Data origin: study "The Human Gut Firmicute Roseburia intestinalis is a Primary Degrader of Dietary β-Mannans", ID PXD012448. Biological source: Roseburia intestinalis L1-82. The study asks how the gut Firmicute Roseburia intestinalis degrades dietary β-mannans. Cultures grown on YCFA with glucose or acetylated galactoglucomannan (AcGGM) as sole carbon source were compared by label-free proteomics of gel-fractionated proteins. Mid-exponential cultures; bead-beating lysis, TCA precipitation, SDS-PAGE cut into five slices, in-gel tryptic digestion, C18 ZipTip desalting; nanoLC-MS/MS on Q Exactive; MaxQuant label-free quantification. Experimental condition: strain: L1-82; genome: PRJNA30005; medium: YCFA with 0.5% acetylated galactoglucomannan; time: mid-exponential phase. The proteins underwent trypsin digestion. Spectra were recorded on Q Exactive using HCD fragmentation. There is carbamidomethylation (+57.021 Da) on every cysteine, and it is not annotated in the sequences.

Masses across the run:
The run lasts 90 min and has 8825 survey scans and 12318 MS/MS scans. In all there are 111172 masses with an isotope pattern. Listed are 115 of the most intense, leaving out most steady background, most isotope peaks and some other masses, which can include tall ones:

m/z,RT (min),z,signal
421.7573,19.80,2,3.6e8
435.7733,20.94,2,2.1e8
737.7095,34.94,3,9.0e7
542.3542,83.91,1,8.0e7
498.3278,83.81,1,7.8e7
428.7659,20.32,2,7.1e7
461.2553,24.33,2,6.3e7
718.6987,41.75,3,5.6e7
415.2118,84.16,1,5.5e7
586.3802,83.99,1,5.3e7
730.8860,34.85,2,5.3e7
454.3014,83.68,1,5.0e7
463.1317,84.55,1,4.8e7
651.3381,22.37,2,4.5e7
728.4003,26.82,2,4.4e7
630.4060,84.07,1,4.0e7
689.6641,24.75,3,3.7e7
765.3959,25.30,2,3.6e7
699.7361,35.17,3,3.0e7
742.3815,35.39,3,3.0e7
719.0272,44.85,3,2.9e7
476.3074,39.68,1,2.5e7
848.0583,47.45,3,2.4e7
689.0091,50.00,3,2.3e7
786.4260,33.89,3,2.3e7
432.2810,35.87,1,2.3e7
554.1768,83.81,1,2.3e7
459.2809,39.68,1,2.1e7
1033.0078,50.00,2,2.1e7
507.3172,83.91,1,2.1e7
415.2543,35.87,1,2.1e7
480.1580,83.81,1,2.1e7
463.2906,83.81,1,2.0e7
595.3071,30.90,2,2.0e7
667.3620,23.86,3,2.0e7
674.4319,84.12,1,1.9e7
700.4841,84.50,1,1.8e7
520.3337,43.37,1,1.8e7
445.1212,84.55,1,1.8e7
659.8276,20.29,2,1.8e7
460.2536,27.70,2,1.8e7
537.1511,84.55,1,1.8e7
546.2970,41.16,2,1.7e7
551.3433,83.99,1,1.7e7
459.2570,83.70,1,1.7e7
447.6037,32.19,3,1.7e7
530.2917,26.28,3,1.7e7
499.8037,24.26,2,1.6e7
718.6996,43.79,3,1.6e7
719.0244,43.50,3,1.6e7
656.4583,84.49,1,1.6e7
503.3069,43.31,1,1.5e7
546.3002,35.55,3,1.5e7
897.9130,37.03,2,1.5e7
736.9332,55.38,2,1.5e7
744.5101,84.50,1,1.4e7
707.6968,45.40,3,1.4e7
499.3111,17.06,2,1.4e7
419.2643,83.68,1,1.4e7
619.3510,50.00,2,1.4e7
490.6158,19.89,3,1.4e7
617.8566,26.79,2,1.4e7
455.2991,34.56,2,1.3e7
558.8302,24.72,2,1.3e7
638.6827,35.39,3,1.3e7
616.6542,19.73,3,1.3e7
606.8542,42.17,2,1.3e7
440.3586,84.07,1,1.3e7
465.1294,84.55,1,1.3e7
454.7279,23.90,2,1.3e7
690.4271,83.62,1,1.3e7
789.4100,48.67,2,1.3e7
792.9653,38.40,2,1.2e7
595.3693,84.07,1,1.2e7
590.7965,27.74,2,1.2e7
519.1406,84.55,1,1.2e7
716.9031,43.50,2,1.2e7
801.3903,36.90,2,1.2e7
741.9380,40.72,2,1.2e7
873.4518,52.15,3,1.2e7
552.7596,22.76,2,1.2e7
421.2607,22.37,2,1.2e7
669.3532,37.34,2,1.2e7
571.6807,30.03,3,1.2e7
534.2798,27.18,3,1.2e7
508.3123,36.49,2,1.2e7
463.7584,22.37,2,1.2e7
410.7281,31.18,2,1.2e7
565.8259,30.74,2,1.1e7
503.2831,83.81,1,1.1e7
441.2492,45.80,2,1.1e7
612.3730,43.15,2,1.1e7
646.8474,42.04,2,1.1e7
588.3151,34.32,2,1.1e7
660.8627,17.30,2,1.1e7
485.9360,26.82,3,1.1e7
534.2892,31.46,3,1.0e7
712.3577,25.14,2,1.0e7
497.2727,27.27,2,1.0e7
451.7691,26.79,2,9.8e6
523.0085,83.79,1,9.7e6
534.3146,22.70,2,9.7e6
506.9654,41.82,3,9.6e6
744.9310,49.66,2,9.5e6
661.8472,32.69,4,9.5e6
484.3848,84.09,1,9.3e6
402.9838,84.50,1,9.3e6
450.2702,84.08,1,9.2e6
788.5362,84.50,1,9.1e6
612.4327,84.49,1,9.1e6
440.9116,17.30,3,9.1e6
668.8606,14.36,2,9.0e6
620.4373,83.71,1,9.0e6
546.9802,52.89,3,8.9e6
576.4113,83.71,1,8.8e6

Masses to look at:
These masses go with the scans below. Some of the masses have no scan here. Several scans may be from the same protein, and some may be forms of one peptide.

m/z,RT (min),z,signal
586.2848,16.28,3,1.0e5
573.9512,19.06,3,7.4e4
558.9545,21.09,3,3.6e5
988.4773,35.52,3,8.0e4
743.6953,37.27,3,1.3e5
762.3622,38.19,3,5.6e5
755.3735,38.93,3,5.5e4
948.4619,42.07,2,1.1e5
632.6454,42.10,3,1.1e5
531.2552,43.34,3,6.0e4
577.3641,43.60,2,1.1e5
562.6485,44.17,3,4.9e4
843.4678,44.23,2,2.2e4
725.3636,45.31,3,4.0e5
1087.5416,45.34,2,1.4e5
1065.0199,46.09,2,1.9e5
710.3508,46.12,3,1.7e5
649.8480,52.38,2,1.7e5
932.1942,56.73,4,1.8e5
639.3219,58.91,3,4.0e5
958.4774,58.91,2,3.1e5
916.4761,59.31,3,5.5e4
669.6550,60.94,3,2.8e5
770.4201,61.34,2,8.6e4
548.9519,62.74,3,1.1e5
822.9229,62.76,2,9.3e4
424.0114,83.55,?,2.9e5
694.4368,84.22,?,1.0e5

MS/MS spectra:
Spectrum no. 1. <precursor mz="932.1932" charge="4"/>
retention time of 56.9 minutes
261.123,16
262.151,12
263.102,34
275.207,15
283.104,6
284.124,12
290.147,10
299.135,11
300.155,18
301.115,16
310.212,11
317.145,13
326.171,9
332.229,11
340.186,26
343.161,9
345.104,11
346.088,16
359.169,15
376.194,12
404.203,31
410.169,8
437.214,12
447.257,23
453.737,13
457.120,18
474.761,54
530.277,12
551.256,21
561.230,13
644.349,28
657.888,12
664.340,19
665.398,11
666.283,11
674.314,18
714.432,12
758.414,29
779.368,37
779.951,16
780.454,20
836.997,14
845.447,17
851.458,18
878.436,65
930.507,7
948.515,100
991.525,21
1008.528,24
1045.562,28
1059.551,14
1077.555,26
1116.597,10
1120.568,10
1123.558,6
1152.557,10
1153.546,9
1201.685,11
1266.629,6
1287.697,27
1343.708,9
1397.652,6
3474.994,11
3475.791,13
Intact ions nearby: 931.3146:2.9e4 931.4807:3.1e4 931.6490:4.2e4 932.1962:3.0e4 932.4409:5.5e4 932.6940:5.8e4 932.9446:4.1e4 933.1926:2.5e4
Peak identities: -
Call: none found

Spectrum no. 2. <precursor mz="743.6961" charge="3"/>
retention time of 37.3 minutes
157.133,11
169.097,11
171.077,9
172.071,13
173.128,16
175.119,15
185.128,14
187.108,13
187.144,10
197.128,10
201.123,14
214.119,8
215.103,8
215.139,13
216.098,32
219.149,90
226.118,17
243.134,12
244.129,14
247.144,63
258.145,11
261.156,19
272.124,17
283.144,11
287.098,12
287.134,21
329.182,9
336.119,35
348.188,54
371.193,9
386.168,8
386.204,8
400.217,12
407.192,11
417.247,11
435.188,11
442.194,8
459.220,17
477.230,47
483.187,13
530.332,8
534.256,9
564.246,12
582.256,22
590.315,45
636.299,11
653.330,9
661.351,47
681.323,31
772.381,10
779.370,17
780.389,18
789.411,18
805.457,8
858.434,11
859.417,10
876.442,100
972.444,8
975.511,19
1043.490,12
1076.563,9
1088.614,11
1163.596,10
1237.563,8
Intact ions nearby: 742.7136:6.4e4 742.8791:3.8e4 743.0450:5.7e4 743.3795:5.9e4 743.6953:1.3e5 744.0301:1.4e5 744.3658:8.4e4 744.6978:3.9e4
Peak identities:
  261.156 y2 +NK
  348.188 y3 +S
  477.230 y4 +E
  590.315 y5 +I
  661.351 y6 +A
  789.411 y7 +Q
  876.442 y8 +S
  975.511 y9 +V
  1076.563 y10 +T
  1163.596 y11 +S
  247.144 b2 +VF
  582.256 b5 +YGD
  681.323 b6 +V
  780.389 b7 +V
  244.129 y2-NH3
  459.220 y4-H2O
  772.381 y7-NH3
  386.204 y7-H2O^2
  858.434 y8-H2O
  859.417 y8-NH3
  564.246 b5-H2O
  219.149 a2
  653.330 a6
  157.133 internal AI-CO
  169.097 internal VS-H2O
  172.071 internal NG
  173.128 internal TV-CO
  185.128 internal AI
  187.108 internal VS
  201.123 internal TV
  214.119 internal VN
  215.103 internal DV
  215.139 internal IE-CO
  216.098 internal SQ
  243.134 internal IE
  272.124 internal GDV
  287.098 internal NGD
  287.134 internal SQA
  336.119 internal YGD
  371.193 internal GDVV
  386.168 internal VNGD
  400.217 internal SQAI
  435.188 internal YGDV
  483.187 internal FYGD
Call: VFYGDVVNGDSTVSQAIESNK - 99%
Source protein: ABC transporter, solute-binding protein (RIL182_01477, C7GF55)

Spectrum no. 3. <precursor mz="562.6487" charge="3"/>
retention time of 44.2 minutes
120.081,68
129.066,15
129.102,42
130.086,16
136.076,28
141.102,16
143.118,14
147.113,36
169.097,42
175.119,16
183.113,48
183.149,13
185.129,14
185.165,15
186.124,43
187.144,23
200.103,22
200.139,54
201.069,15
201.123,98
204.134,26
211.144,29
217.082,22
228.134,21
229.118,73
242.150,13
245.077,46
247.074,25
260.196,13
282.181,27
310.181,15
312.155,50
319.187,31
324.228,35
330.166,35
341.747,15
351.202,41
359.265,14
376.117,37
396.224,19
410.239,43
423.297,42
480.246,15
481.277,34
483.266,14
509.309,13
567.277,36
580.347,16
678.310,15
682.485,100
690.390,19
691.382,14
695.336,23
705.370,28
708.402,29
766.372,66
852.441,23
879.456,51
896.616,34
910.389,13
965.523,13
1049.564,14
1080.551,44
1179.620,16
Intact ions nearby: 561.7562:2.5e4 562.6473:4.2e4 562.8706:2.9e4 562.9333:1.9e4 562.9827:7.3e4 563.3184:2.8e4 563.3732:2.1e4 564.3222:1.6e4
Peak identities:
  147.113 y1 +K
  204.134 y2 +G
  351.202 y3 +F
  480.246 y4 +E
  567.277 y5 +S
  695.336 y6 +Q
  766.372 y7 +A
  879.456 y8 +I
  1049.564 y10 +AV
  228.134 b2 +QV
  396.224 b4 +PA
  509.309 b5 +I
  708.402 b7 +QA
  129.102 y1-H2O
  130.086 y1-NH3
  186.124 y2-H2O
  678.310 y6-NH3
  690.390 b7-H2O
  691.382 b7-NH3
  200.139 a2
  282.181 internal PAI
  410.239 internal PAIQ
  481.277 internal PAIQA
  580.347 internal PAIQAV
  120.081 Imm-F
Call: QVPAIQAVIAQSEFGK - 99%
Source protein: ABC transporter, solute-binding protein (cycB_2, C7GBY2)
Looks chimeric with: MDEMVDLFCELRK, charge 3, m/z 562.60; its peaks: b2 247.074, b3 376.117, y5 705.370, y6 852.441, y7 965.523, y8 1080.551, y9 1179.620

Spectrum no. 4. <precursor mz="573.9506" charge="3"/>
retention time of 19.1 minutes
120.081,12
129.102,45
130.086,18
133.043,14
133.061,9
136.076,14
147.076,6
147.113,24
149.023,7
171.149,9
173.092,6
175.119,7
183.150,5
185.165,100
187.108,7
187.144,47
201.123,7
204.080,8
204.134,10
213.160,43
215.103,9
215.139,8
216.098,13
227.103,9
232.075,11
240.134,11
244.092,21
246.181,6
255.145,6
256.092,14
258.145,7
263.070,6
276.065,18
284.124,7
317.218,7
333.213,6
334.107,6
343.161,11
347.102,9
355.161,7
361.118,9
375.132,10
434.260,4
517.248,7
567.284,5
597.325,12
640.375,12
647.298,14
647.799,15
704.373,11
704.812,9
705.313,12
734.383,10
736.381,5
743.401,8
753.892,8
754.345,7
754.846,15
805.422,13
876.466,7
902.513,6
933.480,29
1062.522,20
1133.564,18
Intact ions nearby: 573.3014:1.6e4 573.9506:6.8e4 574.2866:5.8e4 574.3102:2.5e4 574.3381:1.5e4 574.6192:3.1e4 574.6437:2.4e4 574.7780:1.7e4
Peak identities:
  147.113 y1 +K
  246.181 y2 +V
  333.213 y3 +S
  434.260 y4 +T
  597.325 y5 +Y
  734.383 y6 +H
  805.422 y7 +A
  933.480 y9 +GA
  1062.522 y10 +E
  1133.564 y11 +A
  567.284 y11^2
  647.298 y12^2 +C
  704.812 y13^2 +D
  754.345 y14^2 +V
  213.160 b2 +IV
  129.102 y1-H2O
  130.086 y1-NH3
  185.165 a2
  187.108 internal SV
  204.080 internal CA-CO
  215.103 internal VD
  232.075 internal CA
  276.065 internal DC
  347.102 internal DCA
  361.118 internal CAE
  375.132 internal VDC
  133.043 Imm-C(cam)
  136.076 Imm-Y
  647.799 y12^2 isotope
  705.313 y13^2 isotope
Call: IVVDCAEGAAHYTSVK - 99%
Source protein: Phosphoglucosamine mutase (glmM, C7G9K4)

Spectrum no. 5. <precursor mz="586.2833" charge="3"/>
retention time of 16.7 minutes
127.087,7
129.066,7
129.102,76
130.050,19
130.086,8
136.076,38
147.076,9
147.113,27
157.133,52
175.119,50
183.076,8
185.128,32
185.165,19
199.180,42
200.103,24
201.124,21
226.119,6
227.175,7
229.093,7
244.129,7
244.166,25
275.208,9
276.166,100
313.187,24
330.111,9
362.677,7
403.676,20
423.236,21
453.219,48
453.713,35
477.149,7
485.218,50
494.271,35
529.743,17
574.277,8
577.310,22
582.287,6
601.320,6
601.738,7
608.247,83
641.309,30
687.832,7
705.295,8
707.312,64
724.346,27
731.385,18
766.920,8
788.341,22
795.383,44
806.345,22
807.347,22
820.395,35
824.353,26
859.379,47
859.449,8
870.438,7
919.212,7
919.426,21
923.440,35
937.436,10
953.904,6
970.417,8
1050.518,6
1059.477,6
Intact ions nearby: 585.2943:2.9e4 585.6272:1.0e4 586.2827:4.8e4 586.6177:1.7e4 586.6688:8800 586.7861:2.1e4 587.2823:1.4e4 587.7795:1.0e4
Peak identities:
  175.119 y1 +R
  276.166 y2 +T
  608.247 y5 +GCD
  707.312 y6 +V
  820.395 y7 +I
  824.353 b7
  937.436 b8 +I
  1050.518 b9 +I
  705.295 b6-H2O
  806.345 b7-H2O
  403.676 b7-H2O^2
  919.426 b8-H2O
  807.347 b7-H2O isotope
Call: EQEHQATIIVGCDTR - 90%
Source protein: Phosphoglucosamine mutase (glmM, C7G9K4)

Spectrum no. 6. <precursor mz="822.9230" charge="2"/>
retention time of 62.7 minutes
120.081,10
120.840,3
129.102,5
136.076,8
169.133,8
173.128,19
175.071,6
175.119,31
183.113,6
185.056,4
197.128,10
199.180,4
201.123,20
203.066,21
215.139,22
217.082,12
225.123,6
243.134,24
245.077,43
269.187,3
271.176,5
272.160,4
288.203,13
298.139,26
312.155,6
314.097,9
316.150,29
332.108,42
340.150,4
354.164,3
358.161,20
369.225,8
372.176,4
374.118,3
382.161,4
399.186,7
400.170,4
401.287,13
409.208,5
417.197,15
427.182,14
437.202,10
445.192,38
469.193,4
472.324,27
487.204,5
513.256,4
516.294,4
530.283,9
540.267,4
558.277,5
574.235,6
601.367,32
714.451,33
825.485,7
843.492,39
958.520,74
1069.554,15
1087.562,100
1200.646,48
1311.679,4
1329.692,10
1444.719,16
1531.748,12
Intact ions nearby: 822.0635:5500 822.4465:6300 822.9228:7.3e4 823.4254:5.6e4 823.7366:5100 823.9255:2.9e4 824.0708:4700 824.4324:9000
Peak identities:
  175.119 y1 +R
  288.203 y2 +I
  401.287 y3 +L
  472.324 y4 +A
  601.367 y5 +E
  714.451 y6 +I
  843.492 y7 +E
  958.520 y8 +D
  1087.562 y9 +E
  1200.646 y10 +L
  1329.692 y11 +E
  1444.719 y12 +D
  1531.748 y13 +S
  201.123 b2 +LS
  316.150 b3 +D
  445.192 b4 +E
  558.277 b5 +L
  271.176 y2-NH3
  825.485 y7-H2O
  1069.554 y9-H2O
  1311.679 y11-H2O
  183.113 b2-H2O
  298.139 b3-H2O
  427.182 b4-H2O
  540.267 b5-H2O
  173.128 a2
  417.197 a4
  530.283 a5
  175.071 internal SD-CO
  185.056 internal SD-H2O
  203.066 internal SD
  215.139 internal EL-CO
  217.082 internal DE-CO
  225.123 internal EL-H2O
  243.134 internal EL
  245.077 internal DE
  314.097 internal SDE-H2O
  332.108 internal SDE
  340.150 internal DEL-H2O
  354.164 internal ELE-H2O
  358.161 internal DEL
  372.176 internal ELE
  374.118 internal EDE
  487.204 internal DELE
Call: LSDELEDEIEALIR - 99%
Source protein: Phosphoglucosamine mutase (glmM, C7G9K4)

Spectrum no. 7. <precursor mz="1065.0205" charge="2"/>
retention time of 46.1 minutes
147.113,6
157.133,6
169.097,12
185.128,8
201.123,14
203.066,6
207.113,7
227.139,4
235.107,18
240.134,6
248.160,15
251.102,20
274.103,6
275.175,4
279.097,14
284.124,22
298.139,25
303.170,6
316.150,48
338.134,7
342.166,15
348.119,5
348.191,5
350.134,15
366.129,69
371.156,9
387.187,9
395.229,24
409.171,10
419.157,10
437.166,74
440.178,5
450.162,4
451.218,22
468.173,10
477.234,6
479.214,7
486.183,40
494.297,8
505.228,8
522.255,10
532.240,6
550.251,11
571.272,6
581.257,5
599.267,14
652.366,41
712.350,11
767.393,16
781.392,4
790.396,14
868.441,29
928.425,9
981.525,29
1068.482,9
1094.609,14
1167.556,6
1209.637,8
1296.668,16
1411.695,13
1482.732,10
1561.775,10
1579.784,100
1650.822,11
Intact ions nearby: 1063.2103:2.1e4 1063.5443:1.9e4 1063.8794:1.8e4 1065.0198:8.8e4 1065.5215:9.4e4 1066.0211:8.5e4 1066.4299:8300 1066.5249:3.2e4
Peak identities:
  147.113 y1 +K
  248.160 y2 +T
  395.229 y3 +F
  494.297 y4 +V
  652.366 y6 +GT
  767.393 y7 +D
  868.441 y8 +T
  981.525 y9 +L
  1094.609 y10 +I
  1209.637 y11 +D
  1296.668 y12 +S
  1411.695 y13 +D
  1482.732 y14 +A
  1579.784 y15 +P
  790.396 y15^2
  1650.822 y16 +A
  201.123 b2 +IS
  316.150 b3 +D
  479.214 b4 +Y
  550.251 b5 +A
  1561.775 y15-H2O
  781.392 y15-H2O^2
  298.139 b3-H2O
  532.240 b5-H2O
  451.218 a4
  522.255 a5
  169.097 internal AP
  203.066 internal SD
  207.113 internal YA-CO
  235.107 internal YA
  240.134 internal APA
  251.102 internal DY-CO
  274.103 internal ADS
  279.097 internal DY
  284.124 internal PAD
  348.119 internal SDY-H2O
  348.191 internal TVF
  350.134 internal DYA
  366.129 internal SDY
  371.156 internal PADS
  387.187 internal LTDG
  437.166 internal SDYA
  486.183 internal PADSD
  599.267 internal PADSDI
Call: ISDYAPADSDILTDGTVFTK - 99%
Source protein: ABC transporter, solute-binding protein (RIL182_01477, C7GF55)

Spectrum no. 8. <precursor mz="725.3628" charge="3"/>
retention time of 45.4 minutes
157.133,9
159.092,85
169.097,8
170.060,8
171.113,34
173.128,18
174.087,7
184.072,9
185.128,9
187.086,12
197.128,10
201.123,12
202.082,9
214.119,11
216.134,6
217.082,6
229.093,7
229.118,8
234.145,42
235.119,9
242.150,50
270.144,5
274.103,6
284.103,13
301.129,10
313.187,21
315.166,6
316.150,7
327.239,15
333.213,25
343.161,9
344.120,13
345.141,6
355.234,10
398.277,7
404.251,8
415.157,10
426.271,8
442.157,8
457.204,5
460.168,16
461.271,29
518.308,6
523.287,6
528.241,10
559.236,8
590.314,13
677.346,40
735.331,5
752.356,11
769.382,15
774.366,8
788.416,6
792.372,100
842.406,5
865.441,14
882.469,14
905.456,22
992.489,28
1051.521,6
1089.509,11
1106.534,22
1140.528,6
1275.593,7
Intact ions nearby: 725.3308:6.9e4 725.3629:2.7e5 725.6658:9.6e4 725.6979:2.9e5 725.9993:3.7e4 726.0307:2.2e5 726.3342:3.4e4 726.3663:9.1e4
Peak identities:
  234.145 y2 +SK
  333.213 y3 +V
  404.251 y4 +A
  461.271 y5 +G
  590.314 y6 +E
  677.346 y7 +S
  792.372 y8 +D
  905.456 y9 +I
  992.489 y10 +S
  1106.534 y11 +N
  171.113 b2 +LG
  242.150 b3 +A
  355.234 b4 +L
  426.271 b5 +A
  769.382 b8 +NND
  882.469 b9 +L
  216.134 y2-H2O
  774.366 y8-H2O
  1089.509 y11-NH3
  1275.593 y12-NH3
  523.287 b6-NH3
  752.356 b8-NH3
  865.441 b9-NH3
  1051.521 b10-NH3
  327.239 a4
  398.277 a5
  157.133 internal AL-CO
  173.128 internal SI-CO
  174.087 internal NS-CO
  184.072 internal NS-H2O
  185.128 internal AL
  201.123 internal SI
  202.082 internal NS
  217.082 internal SE
  229.093 internal NN
  229.118 internal DL
  274.103 internal SEG
  301.129 internal WN
  313.187 internal GALA
  315.166 internal NSI
  316.150 internal SID
  343.161 internal NDL
  344.120 internal NND
  345.141 internal SEGA
  415.157 internal ANND
  457.204 internal NNDL
  159.092 Imm-W
Call: LGALANNDLWNSIDSEGAVSK - 99%
Source protein: ABC transporter, solute-binding protein (RIL182_01477, C7GF55)

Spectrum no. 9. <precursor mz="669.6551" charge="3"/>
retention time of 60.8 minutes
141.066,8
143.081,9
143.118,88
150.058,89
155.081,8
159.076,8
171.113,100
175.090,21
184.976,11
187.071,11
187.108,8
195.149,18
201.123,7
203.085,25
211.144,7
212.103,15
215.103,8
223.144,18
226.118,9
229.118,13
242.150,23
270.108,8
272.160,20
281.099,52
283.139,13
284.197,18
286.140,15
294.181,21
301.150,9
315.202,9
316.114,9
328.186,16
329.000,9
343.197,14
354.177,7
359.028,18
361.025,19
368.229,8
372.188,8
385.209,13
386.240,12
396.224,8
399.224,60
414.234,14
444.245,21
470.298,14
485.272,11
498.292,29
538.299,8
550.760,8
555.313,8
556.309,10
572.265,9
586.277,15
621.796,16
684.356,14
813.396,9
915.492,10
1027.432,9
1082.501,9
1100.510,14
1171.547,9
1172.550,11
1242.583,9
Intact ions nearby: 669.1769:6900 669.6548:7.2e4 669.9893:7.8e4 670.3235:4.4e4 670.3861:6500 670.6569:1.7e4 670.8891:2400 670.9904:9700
Peak identities: -
Call: none found

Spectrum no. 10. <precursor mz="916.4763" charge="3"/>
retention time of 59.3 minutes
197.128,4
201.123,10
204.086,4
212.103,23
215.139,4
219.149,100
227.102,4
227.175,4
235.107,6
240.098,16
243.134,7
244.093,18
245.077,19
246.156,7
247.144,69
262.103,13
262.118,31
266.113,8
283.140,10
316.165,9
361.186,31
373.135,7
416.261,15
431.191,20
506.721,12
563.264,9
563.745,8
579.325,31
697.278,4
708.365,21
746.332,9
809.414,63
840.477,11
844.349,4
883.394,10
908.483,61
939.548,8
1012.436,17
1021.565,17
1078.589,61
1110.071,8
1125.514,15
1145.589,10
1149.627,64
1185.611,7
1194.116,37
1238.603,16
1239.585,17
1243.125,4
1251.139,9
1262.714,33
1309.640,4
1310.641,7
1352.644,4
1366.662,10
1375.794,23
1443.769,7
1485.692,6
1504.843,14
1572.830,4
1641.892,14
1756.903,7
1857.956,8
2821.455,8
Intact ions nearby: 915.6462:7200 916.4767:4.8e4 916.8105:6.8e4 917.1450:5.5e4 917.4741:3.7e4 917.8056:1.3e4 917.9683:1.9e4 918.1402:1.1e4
Peak identities:
  246.156 y2 +AR
  416.261 y4 +GI
  579.325 y5 +Y
  708.365 y6 +E
  809.414 y7 +T
  908.483 y8 +V
  1021.565 y9 +I
  1078.589 y10 +G
  1149.627 y11 +A
  1262.714 y12 +I
  1375.794 y13 +L
  1504.843 y14 +E
  1641.892 y15 +H
  1857.956 y17 +TD
  1110.071 y20^2 +FDV
  1145.589 y21^2 +A
  1194.116 y22^2 +P
  1251.139 y23^2 +N
  247.144 b2 +VF
  361.186 b3 +N
  1485.692 b13
  1185.611 y22-NH3^2
  1243.125 b23-NH3^2
  219.149 a2
  201.123 internal VT
  212.103 internal NP
  215.139 internal EL-CO
  227.175 internal LI
  243.134 internal EL
  262.118 internal FN
  283.140 internal NPA
  316.165 internal PAF
  431.191 internal PAFD
Call: VFNPAFDVTDHELIAGIVTEYGIAR - 99%
Source protein: Methylthioribose-1-phosphate isomerase (mtnA, A0AAQ2UEX2)

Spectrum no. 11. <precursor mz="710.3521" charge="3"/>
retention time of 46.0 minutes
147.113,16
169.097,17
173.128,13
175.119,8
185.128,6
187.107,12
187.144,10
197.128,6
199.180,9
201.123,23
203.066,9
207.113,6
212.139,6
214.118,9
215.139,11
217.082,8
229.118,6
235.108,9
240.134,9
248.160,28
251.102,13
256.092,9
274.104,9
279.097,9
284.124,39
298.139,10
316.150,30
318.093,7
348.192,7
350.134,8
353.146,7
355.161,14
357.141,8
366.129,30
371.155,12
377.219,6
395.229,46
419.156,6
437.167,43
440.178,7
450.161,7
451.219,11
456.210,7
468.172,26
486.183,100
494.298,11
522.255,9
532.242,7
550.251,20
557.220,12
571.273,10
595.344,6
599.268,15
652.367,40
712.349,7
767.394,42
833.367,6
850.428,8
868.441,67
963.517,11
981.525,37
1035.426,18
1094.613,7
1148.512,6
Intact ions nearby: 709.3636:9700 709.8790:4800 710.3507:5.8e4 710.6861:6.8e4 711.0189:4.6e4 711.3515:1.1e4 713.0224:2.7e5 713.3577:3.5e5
The same neutral mass as scan 7, at another charge and at about the same time. Shared peaks include that scan's y2, y3, y4, y6, y7, y8, y9 and y10.
Peak identities:
  147.113 y1 +K
  248.160 y2 +T
  395.229 y3 +F
  494.298 y4 +V
  595.344 y5 +T
  652.367 y6 +G
  767.394 y7 +D
  868.441 y8 +T
  981.525 y9 +L
  1094.613 y10 +I
  201.123 b2 +IS
  316.150 b3 +D
  550.251 b5 +YA
  833.367 b8 +PAD
  1035.426 b10 +SD
  1148.512 b11 +I
  377.219 y3-H2O
  850.428 y8-H2O
  963.517 y9-H2O
  298.139 b3-H2O
  532.242 b5-H2O
  173.128 a2
  522.255 a5
  169.097 internal AP
  187.144 internal LT-CO
  197.128 internal LT-H2O
  203.066 internal SD
  207.113 internal YA-CO
  215.139 internal LT
  217.082 internal TD
  229.118 internal DI
  235.108 internal YA
  240.134 internal APA
  251.102 internal DY-CO
  256.092 internal ADS-H2O
  274.104 internal ADS
  279.097 internal DY
  284.124 internal PAD
  318.093 internal DSD
  348.192 internal TVF
  350.134 internal DYA
  355.161 internal APAD
  366.129 internal SDY
  371.155 internal PADS
  437.167 internal SDYA
  486.183 internal PADSD
  599.268 internal PADSDI
Call: ISDYAPADSDILTDGTVFTK - 99%
Source protein: ABC transporter, solute-binding protein (RIL182_01477, C7GF55)

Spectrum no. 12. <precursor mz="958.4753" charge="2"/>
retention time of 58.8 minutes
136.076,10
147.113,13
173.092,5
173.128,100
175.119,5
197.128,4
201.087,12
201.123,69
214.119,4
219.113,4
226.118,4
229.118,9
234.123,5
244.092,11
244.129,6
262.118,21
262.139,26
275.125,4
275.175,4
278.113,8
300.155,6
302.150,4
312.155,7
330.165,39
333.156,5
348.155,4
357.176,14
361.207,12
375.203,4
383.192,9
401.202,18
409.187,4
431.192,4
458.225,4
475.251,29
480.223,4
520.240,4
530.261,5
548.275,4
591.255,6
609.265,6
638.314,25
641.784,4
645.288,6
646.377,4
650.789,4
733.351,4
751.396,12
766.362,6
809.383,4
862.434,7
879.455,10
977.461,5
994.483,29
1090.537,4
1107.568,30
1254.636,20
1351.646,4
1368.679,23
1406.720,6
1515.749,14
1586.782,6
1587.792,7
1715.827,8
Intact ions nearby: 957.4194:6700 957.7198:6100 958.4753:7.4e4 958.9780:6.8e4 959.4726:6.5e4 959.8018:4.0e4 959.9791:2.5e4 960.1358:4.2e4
Peak identities:
  147.113 y1 +K
  262.139 y2 +D
  361.207 y3 +V
  475.251 y4 +N
  638.314 y5 +Y
  751.396 y6 +L
  879.455 y7 +Q
  994.483 y8 +D
  1107.568 y9 +I
  1254.636 y10 +F
  1368.679 y11 +N
  1515.749 y12 +F
  1586.782 y13 +A
  1715.827 y14 +E
  201.123 b2 +TV
  330.165 b3 +E
  401.202 b4 +A
  548.275 b5 +F
  809.383 b7 +NF
  244.129 y2-H2O
  458.225 y4-NH3
  862.434 y7-NH3
  977.461 y8-NH3
  1090.537 y9-NH3
  1351.646 y11-NH3
  312.155 b3-H2O
  383.192 b4-H2O
  530.261 b5-H2O
  645.288 b6-NH3
  173.128 a2
  173.092 internal EA-CO
  201.087 internal EA
  214.119 internal NV
  219.113 internal AF
  229.118 internal VE
  234.123 internal FN-CO
  244.092 internal DQ
  262.118 internal FN
  278.113 internal YN
  300.155 internal VEA
  333.156 internal AFN
  348.155 internal EAF
  357.176 internal IDQ
  375.203 internal NFI
  409.187 internal FNF
  480.223 internal AFNF
  520.240 internal DQLY
  136.076 Imm-Y
  1587.792 y13 isotope
Call: TVEAFNFIDQLYNVDK - 99%
Source protein: ABC transporter, solute-binding protein (RIL182_01477, C7GF55)

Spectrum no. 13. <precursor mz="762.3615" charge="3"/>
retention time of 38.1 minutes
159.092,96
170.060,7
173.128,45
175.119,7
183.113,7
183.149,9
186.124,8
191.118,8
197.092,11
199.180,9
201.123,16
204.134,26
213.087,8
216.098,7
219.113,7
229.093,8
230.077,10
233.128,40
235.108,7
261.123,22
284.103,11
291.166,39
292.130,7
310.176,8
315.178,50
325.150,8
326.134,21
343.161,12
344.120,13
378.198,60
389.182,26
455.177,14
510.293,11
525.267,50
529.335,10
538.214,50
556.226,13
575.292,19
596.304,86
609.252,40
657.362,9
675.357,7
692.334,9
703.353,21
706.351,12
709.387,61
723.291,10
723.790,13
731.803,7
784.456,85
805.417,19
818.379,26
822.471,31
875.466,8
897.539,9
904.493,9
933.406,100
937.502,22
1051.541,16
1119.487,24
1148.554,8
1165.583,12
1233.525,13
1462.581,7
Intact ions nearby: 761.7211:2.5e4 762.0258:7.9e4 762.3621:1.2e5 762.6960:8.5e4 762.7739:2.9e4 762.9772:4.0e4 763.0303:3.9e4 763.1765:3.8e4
Peak identities:
  204.134 y2 +GK
  291.166 y3 +S
  378.198 y4 +S
  525.267 y5 +F
  596.304 y6 +A
  709.387 y7 +L
  822.471 y8 +L
  937.502 y9 +D
  1051.541 y10 +N
  1165.583 y11 +N
  315.178 b3 +SAR
  575.292 b5 +PY
  703.353 b6 +Q
  818.379 b7 +D
  933.406 b8 +D
  1119.487 b9 +W
  1233.525 b10 +N
  731.803 b12^2 +ND
  186.124 y2-H2O
  1148.554 y11-NH3
  723.291 b12-NH3^2
  675.357 a6
  191.118 internal AF-CO
  219.113 internal AF
  229.093 internal NN
  230.077 internal ND
  233.128 internal PY-CO
  235.108 internal FS
  261.123 internal PY
  292.130 internal YQ
  343.161 internal NDL
  344.120 internal NND
  389.182 internal PYQ
  159.092 Imm-W
  723.790 b12-NH3^2 isotope
Call: SARPYQDDWNNDLLAFSSGK at M+1 - 99%
Source protein: ABC transporter, solute-binding protein (RIL182_01477, C7GF55)

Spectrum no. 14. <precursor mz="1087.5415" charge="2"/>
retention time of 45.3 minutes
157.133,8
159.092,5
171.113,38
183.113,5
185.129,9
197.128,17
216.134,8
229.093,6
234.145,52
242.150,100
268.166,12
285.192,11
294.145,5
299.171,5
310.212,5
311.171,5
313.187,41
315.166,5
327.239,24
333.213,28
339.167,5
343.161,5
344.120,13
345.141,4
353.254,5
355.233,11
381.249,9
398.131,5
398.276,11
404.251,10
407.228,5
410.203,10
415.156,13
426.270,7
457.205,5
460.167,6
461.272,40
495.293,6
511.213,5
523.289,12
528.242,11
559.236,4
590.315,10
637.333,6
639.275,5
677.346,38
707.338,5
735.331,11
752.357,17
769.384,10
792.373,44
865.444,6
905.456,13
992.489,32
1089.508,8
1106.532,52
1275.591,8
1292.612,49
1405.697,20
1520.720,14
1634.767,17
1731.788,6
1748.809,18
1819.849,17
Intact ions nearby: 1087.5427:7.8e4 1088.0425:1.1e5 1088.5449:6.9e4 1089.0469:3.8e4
Same neutral mass as scan 8, in a different charge state and at about the same time. Recurring here: scan 8's y4, y5, y6, y7, y8, y9, y10 and y11.
Peak identities:
  234.145 y2 +SK
  333.213 y3 +V
  404.251 y4 +A
  461.272 y5 +G
  590.315 y6 +E
  677.346 y7 +S
  792.373 y8 +D
  905.456 y9 +I
  992.489 y10 +S
  1106.532 y11 +N
  1292.612 y12 +W
  1405.697 y13 +L
  1520.720 y14 +D
  1634.767 y15 +N
  1748.809 y16 +N
  1819.849 y17 +A
  171.113 b2 +LG
  242.150 b3 +A
  355.233 b4 +L
  426.270 b5 +A
  769.384 b8 +NND
  216.134 y2-H2O
  1089.508 y11-NH3
  1275.591 y12-NH3
  1731.788 y16-NH3
  523.289 b6-NH3
  637.333 b7-NH3
  752.357 b8-NH3
  865.444 b9-NH3
  327.239 a4
  398.276 a5
  157.133 internal AL-CO
  185.129 internal AL
  229.093 internal NN
  299.171 internal LAN
  313.187 internal GALA
  315.166 internal NSI
  343.161 internal NDL
  344.120 internal NND
  345.141 internal SEGA
  415.156 internal ANND
  457.205 internal NNDL
  159.092 Imm-W
Call: LGALANNDLWNSIDSEGAVSK - 99%
Source protein: ABC transporter, solute-binding protein (RIL182_01477, C7GF55)

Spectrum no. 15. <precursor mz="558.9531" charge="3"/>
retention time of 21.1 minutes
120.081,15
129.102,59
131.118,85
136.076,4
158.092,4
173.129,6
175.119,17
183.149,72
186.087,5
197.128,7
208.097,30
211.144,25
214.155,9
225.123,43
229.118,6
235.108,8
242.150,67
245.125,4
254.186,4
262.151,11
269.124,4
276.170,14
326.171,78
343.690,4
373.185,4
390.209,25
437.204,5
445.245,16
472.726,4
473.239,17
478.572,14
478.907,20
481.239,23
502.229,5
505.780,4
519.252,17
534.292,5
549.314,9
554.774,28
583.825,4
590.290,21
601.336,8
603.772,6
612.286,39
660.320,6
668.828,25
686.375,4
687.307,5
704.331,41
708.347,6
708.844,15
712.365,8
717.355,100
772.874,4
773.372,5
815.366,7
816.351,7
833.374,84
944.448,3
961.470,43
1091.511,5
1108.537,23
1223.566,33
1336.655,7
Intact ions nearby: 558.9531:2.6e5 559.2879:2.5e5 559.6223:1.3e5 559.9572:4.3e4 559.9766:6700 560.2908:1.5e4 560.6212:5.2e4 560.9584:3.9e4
Peak identities: -
Call: no reliable match

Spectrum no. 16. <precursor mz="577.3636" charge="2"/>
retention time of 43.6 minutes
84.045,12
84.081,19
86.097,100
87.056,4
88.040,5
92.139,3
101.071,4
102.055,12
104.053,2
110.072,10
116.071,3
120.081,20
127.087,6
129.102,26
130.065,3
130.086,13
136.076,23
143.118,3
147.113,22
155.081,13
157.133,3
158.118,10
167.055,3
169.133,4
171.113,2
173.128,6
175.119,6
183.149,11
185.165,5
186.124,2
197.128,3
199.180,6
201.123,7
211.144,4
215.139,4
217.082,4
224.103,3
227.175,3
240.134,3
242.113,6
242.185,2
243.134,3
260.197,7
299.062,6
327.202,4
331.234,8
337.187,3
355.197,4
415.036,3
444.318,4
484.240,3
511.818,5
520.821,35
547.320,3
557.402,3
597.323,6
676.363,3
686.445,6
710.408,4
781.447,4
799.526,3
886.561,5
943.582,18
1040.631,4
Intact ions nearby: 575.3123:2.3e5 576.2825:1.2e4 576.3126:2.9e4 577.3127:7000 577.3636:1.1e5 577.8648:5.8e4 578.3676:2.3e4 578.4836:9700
Peak identities:
  147.113 y1 +K
  260.197 y2 +L
  331.234 y3 +A
  444.318 y4 +I
  557.402 y5 +L
  686.445 y6 +E
  799.526 y7 +I
  886.561 y8 +S
  943.582 y9 +G
  1040.631 y10 +P
  520.821 y10^2
  211.144 b2 +LP
  355.197 b4 +GS
  597.323 b6 +IE
  710.408 b7 +L
  129.102 y1-H2O
  130.086 y1-NH3
  242.185 y2-H2O
  511.818 y10-H2O^2
  337.187 b4-H2O
  183.149 a2
  327.202 a4
  127.087 internal PG-CO
  155.081 internal PG
  173.128 internal SI-CO
  199.180 internal LI-CO
  201.123 internal SI
  215.139 internal IE-CO
  224.103 internal PGS-H2O
  227.175 internal LI
  242.113 internal PGS
  243.134 internal IE
  484.240 internal PGSIE
  84.045 Imm-E-H2O
  84.081 Imm-K-NH3
  86.097 Imm-L/I
  102.055 Imm-E
Call: LPGSIELIALK - 99%
Source protein: Methylthioribose-1-phosphate isomerase (mtnA, A0AAQ2UEX2)

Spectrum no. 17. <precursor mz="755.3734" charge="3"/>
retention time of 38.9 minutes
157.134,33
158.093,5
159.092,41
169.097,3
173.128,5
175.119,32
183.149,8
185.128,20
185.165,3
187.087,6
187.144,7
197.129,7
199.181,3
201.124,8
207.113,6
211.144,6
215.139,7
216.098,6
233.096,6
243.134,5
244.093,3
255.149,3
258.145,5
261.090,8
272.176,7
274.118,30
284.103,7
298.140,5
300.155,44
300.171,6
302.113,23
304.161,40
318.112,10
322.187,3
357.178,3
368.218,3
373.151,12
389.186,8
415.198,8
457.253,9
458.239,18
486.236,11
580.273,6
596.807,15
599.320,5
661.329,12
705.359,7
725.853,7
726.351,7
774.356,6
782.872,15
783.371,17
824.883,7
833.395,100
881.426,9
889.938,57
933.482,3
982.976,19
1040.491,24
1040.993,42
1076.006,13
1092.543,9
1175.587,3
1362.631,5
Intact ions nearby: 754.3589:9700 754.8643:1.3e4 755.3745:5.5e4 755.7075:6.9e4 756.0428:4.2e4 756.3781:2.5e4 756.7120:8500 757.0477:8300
Peak identities:
  175.119 y1 +R
  304.161 y2 +E
  580.273 y4 +FE
  596.807 y9^2
  661.329 y10^2 +E
  725.853 y11^2 +E
  782.872 y12^2 +N
  833.395 y13^2 +T
  889.938 y14^2 +L
  982.976 y15^2 +W
  1040.491 y16^2 +D
  1076.006 y17^2 +A
  185.128 b2 +LA
  300.155 b3 +D
  486.236 b4 +W
  599.320 b5 +L
  158.093 y1-NH3
  415.198 y3-H2O
  933.482 y7-NH3
  1175.587 y9-NH3
  774.356 y12-NH3^2
  824.883 y13-NH3^2
  881.426 y14-NH3^2
  157.134 a2
  458.239 a4
  187.144 internal LT-CO
  197.129 internal LT-H2O
  215.139 internal LT
  216.098 internal TN
  244.093 internal NE
  272.176 internal WL-CO
  274.118 internal DW-CO
  300.171 internal WL
  302.113 internal DW
  373.151 internal ADW
  159.092 Imm-W
  726.351 y11^2 isotope
  783.371 y12^2 isotope
  1040.993 y16^2 isotope
Call: LADWLTNEENQTIRFEER - 99%
Source protein: ABC transporter, solute-binding protein (cycB_2, C7GBY2)

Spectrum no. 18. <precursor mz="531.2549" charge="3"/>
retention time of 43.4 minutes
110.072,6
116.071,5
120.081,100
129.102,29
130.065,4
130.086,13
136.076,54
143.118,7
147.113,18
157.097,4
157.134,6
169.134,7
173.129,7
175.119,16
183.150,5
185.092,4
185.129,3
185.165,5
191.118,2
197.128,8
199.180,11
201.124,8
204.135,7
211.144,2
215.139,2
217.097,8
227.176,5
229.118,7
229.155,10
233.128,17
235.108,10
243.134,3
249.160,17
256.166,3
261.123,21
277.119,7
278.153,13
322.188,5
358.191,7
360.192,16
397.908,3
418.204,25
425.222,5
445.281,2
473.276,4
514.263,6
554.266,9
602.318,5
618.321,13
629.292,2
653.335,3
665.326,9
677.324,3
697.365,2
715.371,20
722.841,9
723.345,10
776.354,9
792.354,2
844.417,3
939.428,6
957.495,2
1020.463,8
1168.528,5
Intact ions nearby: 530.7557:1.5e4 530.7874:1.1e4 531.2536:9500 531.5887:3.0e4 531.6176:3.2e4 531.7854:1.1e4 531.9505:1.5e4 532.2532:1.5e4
Peak identities:
  147.113 y1 +K
  278.153 y2 +M
  425.222 y3 +F
  554.266 y4 +E
  653.335 y5 +V
  665.326 y10^2
  722.841 y11^2 +D
  776.354 b6
  939.428 b7 +Y
  129.102 y1-H2O
  130.086 y1-NH3
  261.123 y2-NH3
  629.292 b5-H2O
  1020.463 b8-H2O
  235.108 a2
  201.124 internal DL-CO
  229.118 internal DL
  277.119 internal EF
  514.263 internal LRDE
  120.081 Imm-F
  136.076 Imm-Y
  723.345 y11^2 isotope
Call: FDLRDEYVEFMK - 99%
Source protein: Phosphoglucosamine mutase (glmM, C7G9K4)

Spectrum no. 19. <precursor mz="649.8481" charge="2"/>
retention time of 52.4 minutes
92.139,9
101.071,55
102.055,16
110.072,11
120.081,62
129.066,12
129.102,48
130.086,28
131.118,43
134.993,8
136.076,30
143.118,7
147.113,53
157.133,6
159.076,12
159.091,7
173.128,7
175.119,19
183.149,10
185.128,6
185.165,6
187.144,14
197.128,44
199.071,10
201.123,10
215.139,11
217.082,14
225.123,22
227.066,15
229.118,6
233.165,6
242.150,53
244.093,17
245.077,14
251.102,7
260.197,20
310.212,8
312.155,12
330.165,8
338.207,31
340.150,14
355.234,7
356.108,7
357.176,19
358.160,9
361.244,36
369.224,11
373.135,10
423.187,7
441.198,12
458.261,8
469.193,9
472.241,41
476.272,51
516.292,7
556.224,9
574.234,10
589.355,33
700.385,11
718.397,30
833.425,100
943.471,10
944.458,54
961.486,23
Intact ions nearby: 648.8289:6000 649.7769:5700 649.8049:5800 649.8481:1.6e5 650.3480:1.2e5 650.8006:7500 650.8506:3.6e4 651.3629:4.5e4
Peak identities:
  147.113 y1 +K
  260.197 y2 +L
  361.244 y3 +T
  476.272 y4 +D
  589.355 y5 +I
  718.397 y6 +E
  833.425 y7 +D
  961.486 y8 +Q
  225.123 b2 +(-17.03)-QI
  338.207 b3 +L
  129.102 y1-H2O
  130.086 y1-NH3
  458.261 y4-H2O
  700.385 y6-H2O
  943.471 y8-H2O
  944.458 y8-NH3
  472.241 y8-H2O^2
  197.128 a2
  310.212 a3
  187.144 internal TL-CO
  199.071 internal DT-H2O
  201.123 internal ID-CO
  215.139 internal TL
  217.082 internal DT
  227.066 internal DE-H2O
  229.118 internal ID
  242.150 internal LQ
  244.093 internal QD
  245.077 internal DE
  312.155 internal IDT-H2O
  330.165 internal IDT
  340.150 internal DEI-H2O
  355.234 internal ILQ
  357.176 internal LQD
  358.160 internal DEI
  373.135 internal QDE
  101.071 Imm-Q
  102.055 Imm-E
Call: (-17.03)-QILQDEIDTLK - 99%
Source protein: ABC transporter, solute-binding protein (RIL182_01477, C7GF55)

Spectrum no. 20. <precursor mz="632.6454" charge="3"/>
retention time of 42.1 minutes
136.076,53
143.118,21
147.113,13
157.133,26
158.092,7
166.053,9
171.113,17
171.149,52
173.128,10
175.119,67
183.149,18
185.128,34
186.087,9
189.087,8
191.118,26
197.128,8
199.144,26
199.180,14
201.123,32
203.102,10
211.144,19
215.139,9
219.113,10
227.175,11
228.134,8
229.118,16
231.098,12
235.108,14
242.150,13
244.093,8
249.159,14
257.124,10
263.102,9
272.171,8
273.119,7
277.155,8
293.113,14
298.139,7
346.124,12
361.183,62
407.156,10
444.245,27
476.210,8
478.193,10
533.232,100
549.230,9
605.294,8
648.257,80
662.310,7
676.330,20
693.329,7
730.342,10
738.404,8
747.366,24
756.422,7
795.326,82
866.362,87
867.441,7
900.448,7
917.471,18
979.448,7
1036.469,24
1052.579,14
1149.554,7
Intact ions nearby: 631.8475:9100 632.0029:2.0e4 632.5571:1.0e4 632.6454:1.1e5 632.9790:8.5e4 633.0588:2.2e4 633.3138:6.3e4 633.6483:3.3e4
Peak identities:
  175.119 y1 +R
  361.183 y3 +AD
  476.210 y4 +D
  533.232 y5 +G
  648.257 y6 +D
  795.326 y7 +F
  866.362 y8 +A
  979.448 y9 +I
  1036.469 y10 +G
  1149.554 y11 +I
  199.144 b2 +VV
  605.294 b5 +YEN
  676.330 b6 +A
  747.366 b7 +A
  917.471 b9 +IG
  158.092 y1-NH3
  273.119 y2-NH3
  730.342 b7-NH3
  900.448 b9-NH3
  171.149 a2
  143.118 internal IG-CO
  157.133 internal AI-CO
  171.113 internal IG
  185.128 internal AI
  186.087 internal NA
  191.118 internal AF-CO
  219.113 internal AF
  235.108 internal FD-CO
  242.150 internal AIG
  244.093 internal EN
  257.124 internal NAA
  263.102 internal FD
  293.113 internal YE
  407.156 internal YEN
  478.193 internal YENA
  136.076 Imm-Y
Call: VVYENAAIGIAFDGDADR - 99%
Source protein: Phosphoglucosamine mutase (glmM, C7G9K4)

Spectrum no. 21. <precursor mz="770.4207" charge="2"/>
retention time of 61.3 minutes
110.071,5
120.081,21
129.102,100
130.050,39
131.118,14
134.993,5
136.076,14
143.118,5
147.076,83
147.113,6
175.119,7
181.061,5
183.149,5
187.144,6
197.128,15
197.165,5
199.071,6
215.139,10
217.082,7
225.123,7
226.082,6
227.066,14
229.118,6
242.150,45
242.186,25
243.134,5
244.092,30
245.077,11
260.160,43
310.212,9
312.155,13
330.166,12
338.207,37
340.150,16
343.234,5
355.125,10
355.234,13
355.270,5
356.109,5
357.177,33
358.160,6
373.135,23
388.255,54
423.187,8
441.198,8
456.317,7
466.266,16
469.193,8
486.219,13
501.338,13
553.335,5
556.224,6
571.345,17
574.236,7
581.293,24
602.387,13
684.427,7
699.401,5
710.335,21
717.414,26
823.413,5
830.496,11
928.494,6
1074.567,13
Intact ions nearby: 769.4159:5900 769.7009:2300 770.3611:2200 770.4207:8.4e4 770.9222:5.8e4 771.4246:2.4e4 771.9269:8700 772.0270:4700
Against scan 19, this peptide measures about 241.15 Da heavier. Recurring here: that scan's b2 and b3. Shifted by that mass: that scan's y1 to 388.255 (y3 here), y2 to 501.338 (y4 here), y3 to 602.387 (y5 here), y4 to 717.414 (y6 here), y5 to 830.496 (y7 here).
Peak identities:
  147.076 y1 +Q
  260.160 y2 +I
  388.255 y3 +K
  501.338 y4 +L
  602.387 y5 +T
  717.414 y6 +D
  830.496 y7 +I
  1074.567 y9 +DE
  225.123 b2 +(-17.03)-QI
  338.207 b3 +L
  466.266 b4 +Q
  581.293 b5 +D
  710.335 b6 +E
  823.413 b7 +I
  130.050 y1-NH3
  242.150 y2-H2O
  243.134 y2-NH3
  699.401 y6-H2O
  197.128 a2
  310.212 a3
  187.144 internal TL-CO
  199.071 internal DT-H2O
  215.139 internal TL
  217.082 internal DT
  227.066 internal DE-H2O
  229.118 internal ID
  242.186 internal LK
  244.092 internal QD
  245.077 internal DE
  312.155 internal IDT-H2O
  330.166 internal IDT
  340.150 internal DEI-H2O
  343.234 internal TLK
  355.125 internal QDE-H2O
  355.234 internal ILQ
  355.270 internal LKI
  357.177 internal LQD
  358.160 internal DEI
  373.135 internal QDE
  456.317 internal TLKI
  486.219 internal LQDE
Call: (-17.03)-QILQDEIDTLKIQ - 99%
Source protein: ABC transporter, solute-binding protein (RIL182_01477, C7GF55)

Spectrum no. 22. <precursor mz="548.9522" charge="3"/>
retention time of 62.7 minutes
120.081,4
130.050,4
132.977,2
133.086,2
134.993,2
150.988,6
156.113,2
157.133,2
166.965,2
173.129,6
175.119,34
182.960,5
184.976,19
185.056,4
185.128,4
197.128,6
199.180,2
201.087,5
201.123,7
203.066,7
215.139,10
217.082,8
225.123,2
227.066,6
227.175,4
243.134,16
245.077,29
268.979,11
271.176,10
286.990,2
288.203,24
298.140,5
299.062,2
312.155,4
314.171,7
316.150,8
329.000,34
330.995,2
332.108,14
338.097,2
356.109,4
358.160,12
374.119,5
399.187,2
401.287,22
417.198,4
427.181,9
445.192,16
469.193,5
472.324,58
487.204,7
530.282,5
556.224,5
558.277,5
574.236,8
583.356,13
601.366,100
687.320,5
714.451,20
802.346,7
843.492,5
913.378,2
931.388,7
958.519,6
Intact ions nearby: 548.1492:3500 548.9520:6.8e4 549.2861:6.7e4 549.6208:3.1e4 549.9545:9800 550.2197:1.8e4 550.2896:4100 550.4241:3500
The same neutral mass as scan 6, in a different charge state and at about the same time. Recurring here: that scan's y1, y2, y3, y4, y5, y6, y7 and y8.
Peak identities:
  175.119 y1 +R
  288.203 y2 +I
  401.287 y3 +L
  472.324 y4 +A
  601.366 y5 +E
  714.451 y6 +I
  843.492 y7 +E
  958.519 y8 +D
  201.123 b2 +LS
  316.150 b3 +D
  445.192 b4 +E
  558.277 b5 +L
  687.320 b6 +E
  802.346 b7 +D
  931.388 b8 +E
  271.176 y2-NH3
  583.356 y5-H2O
  298.140 b3-H2O
  427.181 b4-H2O
  913.378 b8-H2O
  173.129 a2
  417.198 a4
  530.282 a5
  157.133 internal AL-CO
  185.056 internal SD-H2O
  185.128 internal AL
  199.180 internal LI-CO
  201.087 internal EA
  203.066 internal SD
  215.139 internal EL-CO
  217.082 internal DE-CO
  225.123 internal EL-H2O
  227.066 internal DE-H2O
  227.175 internal LI
  243.134 internal EL
  245.077 internal DE
  314.171 internal IEA
  332.108 internal SDE
  356.109 internal EDE-H2O
  358.160 internal DEL
  374.119 internal EDE
  487.204 internal DELE
Call: LSDELEDEIEALIR - 99%
Source protein: Phosphoglucosamine mutase (glmM, C7G9K4)

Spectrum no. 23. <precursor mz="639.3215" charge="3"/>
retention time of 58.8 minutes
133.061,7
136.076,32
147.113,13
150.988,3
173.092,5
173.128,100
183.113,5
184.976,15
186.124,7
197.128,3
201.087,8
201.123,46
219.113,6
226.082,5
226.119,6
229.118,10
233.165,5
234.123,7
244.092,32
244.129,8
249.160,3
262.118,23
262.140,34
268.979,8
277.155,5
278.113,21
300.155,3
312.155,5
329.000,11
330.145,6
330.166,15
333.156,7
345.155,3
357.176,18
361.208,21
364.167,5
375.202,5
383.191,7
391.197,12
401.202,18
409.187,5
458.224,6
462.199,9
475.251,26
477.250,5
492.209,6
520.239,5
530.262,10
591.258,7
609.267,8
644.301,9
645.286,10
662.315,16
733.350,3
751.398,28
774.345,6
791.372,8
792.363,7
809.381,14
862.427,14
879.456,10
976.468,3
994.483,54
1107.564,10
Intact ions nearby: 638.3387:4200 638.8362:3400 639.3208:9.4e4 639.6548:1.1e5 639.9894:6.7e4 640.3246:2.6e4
Same neutral mass as scan 12, in a different charge state and at about the same time. Shared peaks include scan 12's y1, y2, y3, y4, y6, y7, y8 and y9.
Peak identities:
  147.113 y1 +K
  262.140 y2 +D
  361.208 y3 +V
  475.251 y4 +N
  751.398 y6 +LY
  879.456 y7 +Q
  994.483 y8 +D
  1107.564 y9 +I
  201.123 b2 +TV
  330.166 b3 +E
  401.202 b4 +A
  662.315 b6 +FN
  809.381 b7 +F
  244.129 y2-H2O
  458.224 y4-NH3
  862.427 y7-NH3
  976.468 y8-H2O
  183.113 b2-H2O
  312.155 b3-H2O
  383.191 b4-H2O
  530.262 b5-H2O
  644.301 b6-H2O
  645.286 b6-NH3
  791.372 b7-H2O
  792.363 b7-NH3
  173.128 a2
  173.092 internal EA-CO
  201.087 internal EA
  219.113 internal AF
  229.118 internal VE
  234.123 internal FN-CO
  244.092 internal DQ
  249.160 internal LY-CO
  262.118 internal FN
  277.155 internal LY
  278.113 internal YN
  300.155 internal VEA
  333.156 internal AFN
  357.176 internal IDQ
  375.202 internal NFI
  391.197 internal LYN
  409.187 internal FNF
  462.199 internal EAFN
  492.209 internal YNVD
  520.239 internal DQLY
  136.076 Imm-Y
Call: TVEAFNFIDQLYNVDK - 99%
Source protein: ABC transporter, solute-binding protein (RIL182_01477, C7GF55)

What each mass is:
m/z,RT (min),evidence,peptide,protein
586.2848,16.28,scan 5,EQEHQATIIVGCDTR,glmM
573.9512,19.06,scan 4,IVVDCAEGAAHYTSVK,glmM
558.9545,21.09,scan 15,not assigned,-
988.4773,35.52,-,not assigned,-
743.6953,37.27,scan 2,VFYGDVVNGDSTVSQAIESNK,"ABC transporter, solute-binding protein (C7GF55)"
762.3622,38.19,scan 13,SARPYQDDWNNDLLAFSSGK at M+1,"ABC transporter, solute-binding protein (C7GF55)"
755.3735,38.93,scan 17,LADWLTNEENQTIRFEER,"ABC transporter, solute-binding protein (C7GBY2)"
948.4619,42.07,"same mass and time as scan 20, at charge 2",VVYENAAIGIAFDGDADR,glmM
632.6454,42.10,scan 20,VVYENAAIGIAFDGDADR,glmM
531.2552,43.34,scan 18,FDLRDEYVEFMK,glmM
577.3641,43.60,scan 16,LPGSIELIALK,mtnA
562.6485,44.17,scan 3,QVPAIQAVIAQSEFGK,"ABC transporter, solute-binding protein (C7GBY2)"
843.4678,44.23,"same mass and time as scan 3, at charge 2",QVPAIQAVIAQSEFGK,"ABC transporter, solute-binding protein (C7GBY2)"
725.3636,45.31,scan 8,LGALANNDLWNSIDSEGAVSK,"ABC transporter, solute-binding protein (C7GF55)"
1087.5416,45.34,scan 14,LGALANNDLWNSIDSEGAVSK,"ABC transporter, solute-binding protein (C7GF55)"
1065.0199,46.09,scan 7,ISDYAPADSDILTDGTVFTK,"ABC transporter, solute-binding protein (C7GF55)"
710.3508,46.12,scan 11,ISDYAPADSDILTDGTVFTK,"ABC transporter, solute-binding protein (C7GF55)"
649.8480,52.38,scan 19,(-17.03)-QILQDEIDTLK,"ABC transporter, solute-binding protein (C7GF55)"
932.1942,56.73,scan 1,not assigned,-
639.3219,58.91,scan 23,TVEAFNFIDQLYNVDK,"ABC transporter, solute-binding protein (C7GF55)"
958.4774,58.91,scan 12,TVEAFNFIDQLYNVDK,"ABC transporter, solute-binding protein (C7GF55)"
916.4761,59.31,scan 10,VFNPAFDVTDHELIAGIVTEYGIAR,mtnA
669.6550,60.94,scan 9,not assigned,-
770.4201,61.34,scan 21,(-17.03)-QILQDEIDTLKIQ,"ABC transporter, solute-binding protein (C7GF55)"
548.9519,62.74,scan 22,LSDELEDEIEALIR,glmM
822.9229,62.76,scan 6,LSDELEDEIEALIR,glmM
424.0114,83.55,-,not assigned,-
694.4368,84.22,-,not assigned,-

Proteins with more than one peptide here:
- Scans 2, 7, 8, 11, 12, 13, 14, 19, 21 and 23: 7 peptides of ABC transporter, solute-binding protein (RIL182_01477, C7GF55). These scans cover residues 182-201, 308-343 and 441-495 of its 495 residues.
- Scans 3 and 17: 2 peptides of ABC transporter, solute-binding protein (cycB_2, C7GBY2). These scans cover residues 343-360 and 377-392 of its 438 residues.
- Scans 4, 5, 6, 18, 20 and 22: 5 peptides of Phosphoglucosamine mutase (glmM, C7G9K4). These scans cover residues 37-51, 120-133, 154-165, 177-192 and 229-246 of its 449 residues.
- Scans 10 and 16: 2 peptides of Methylthioribose-1-phosphate isomerase (mtnA, A0AAQ2UEX2). These scans cover residues 37-47 and 326-350 of its 370 residues.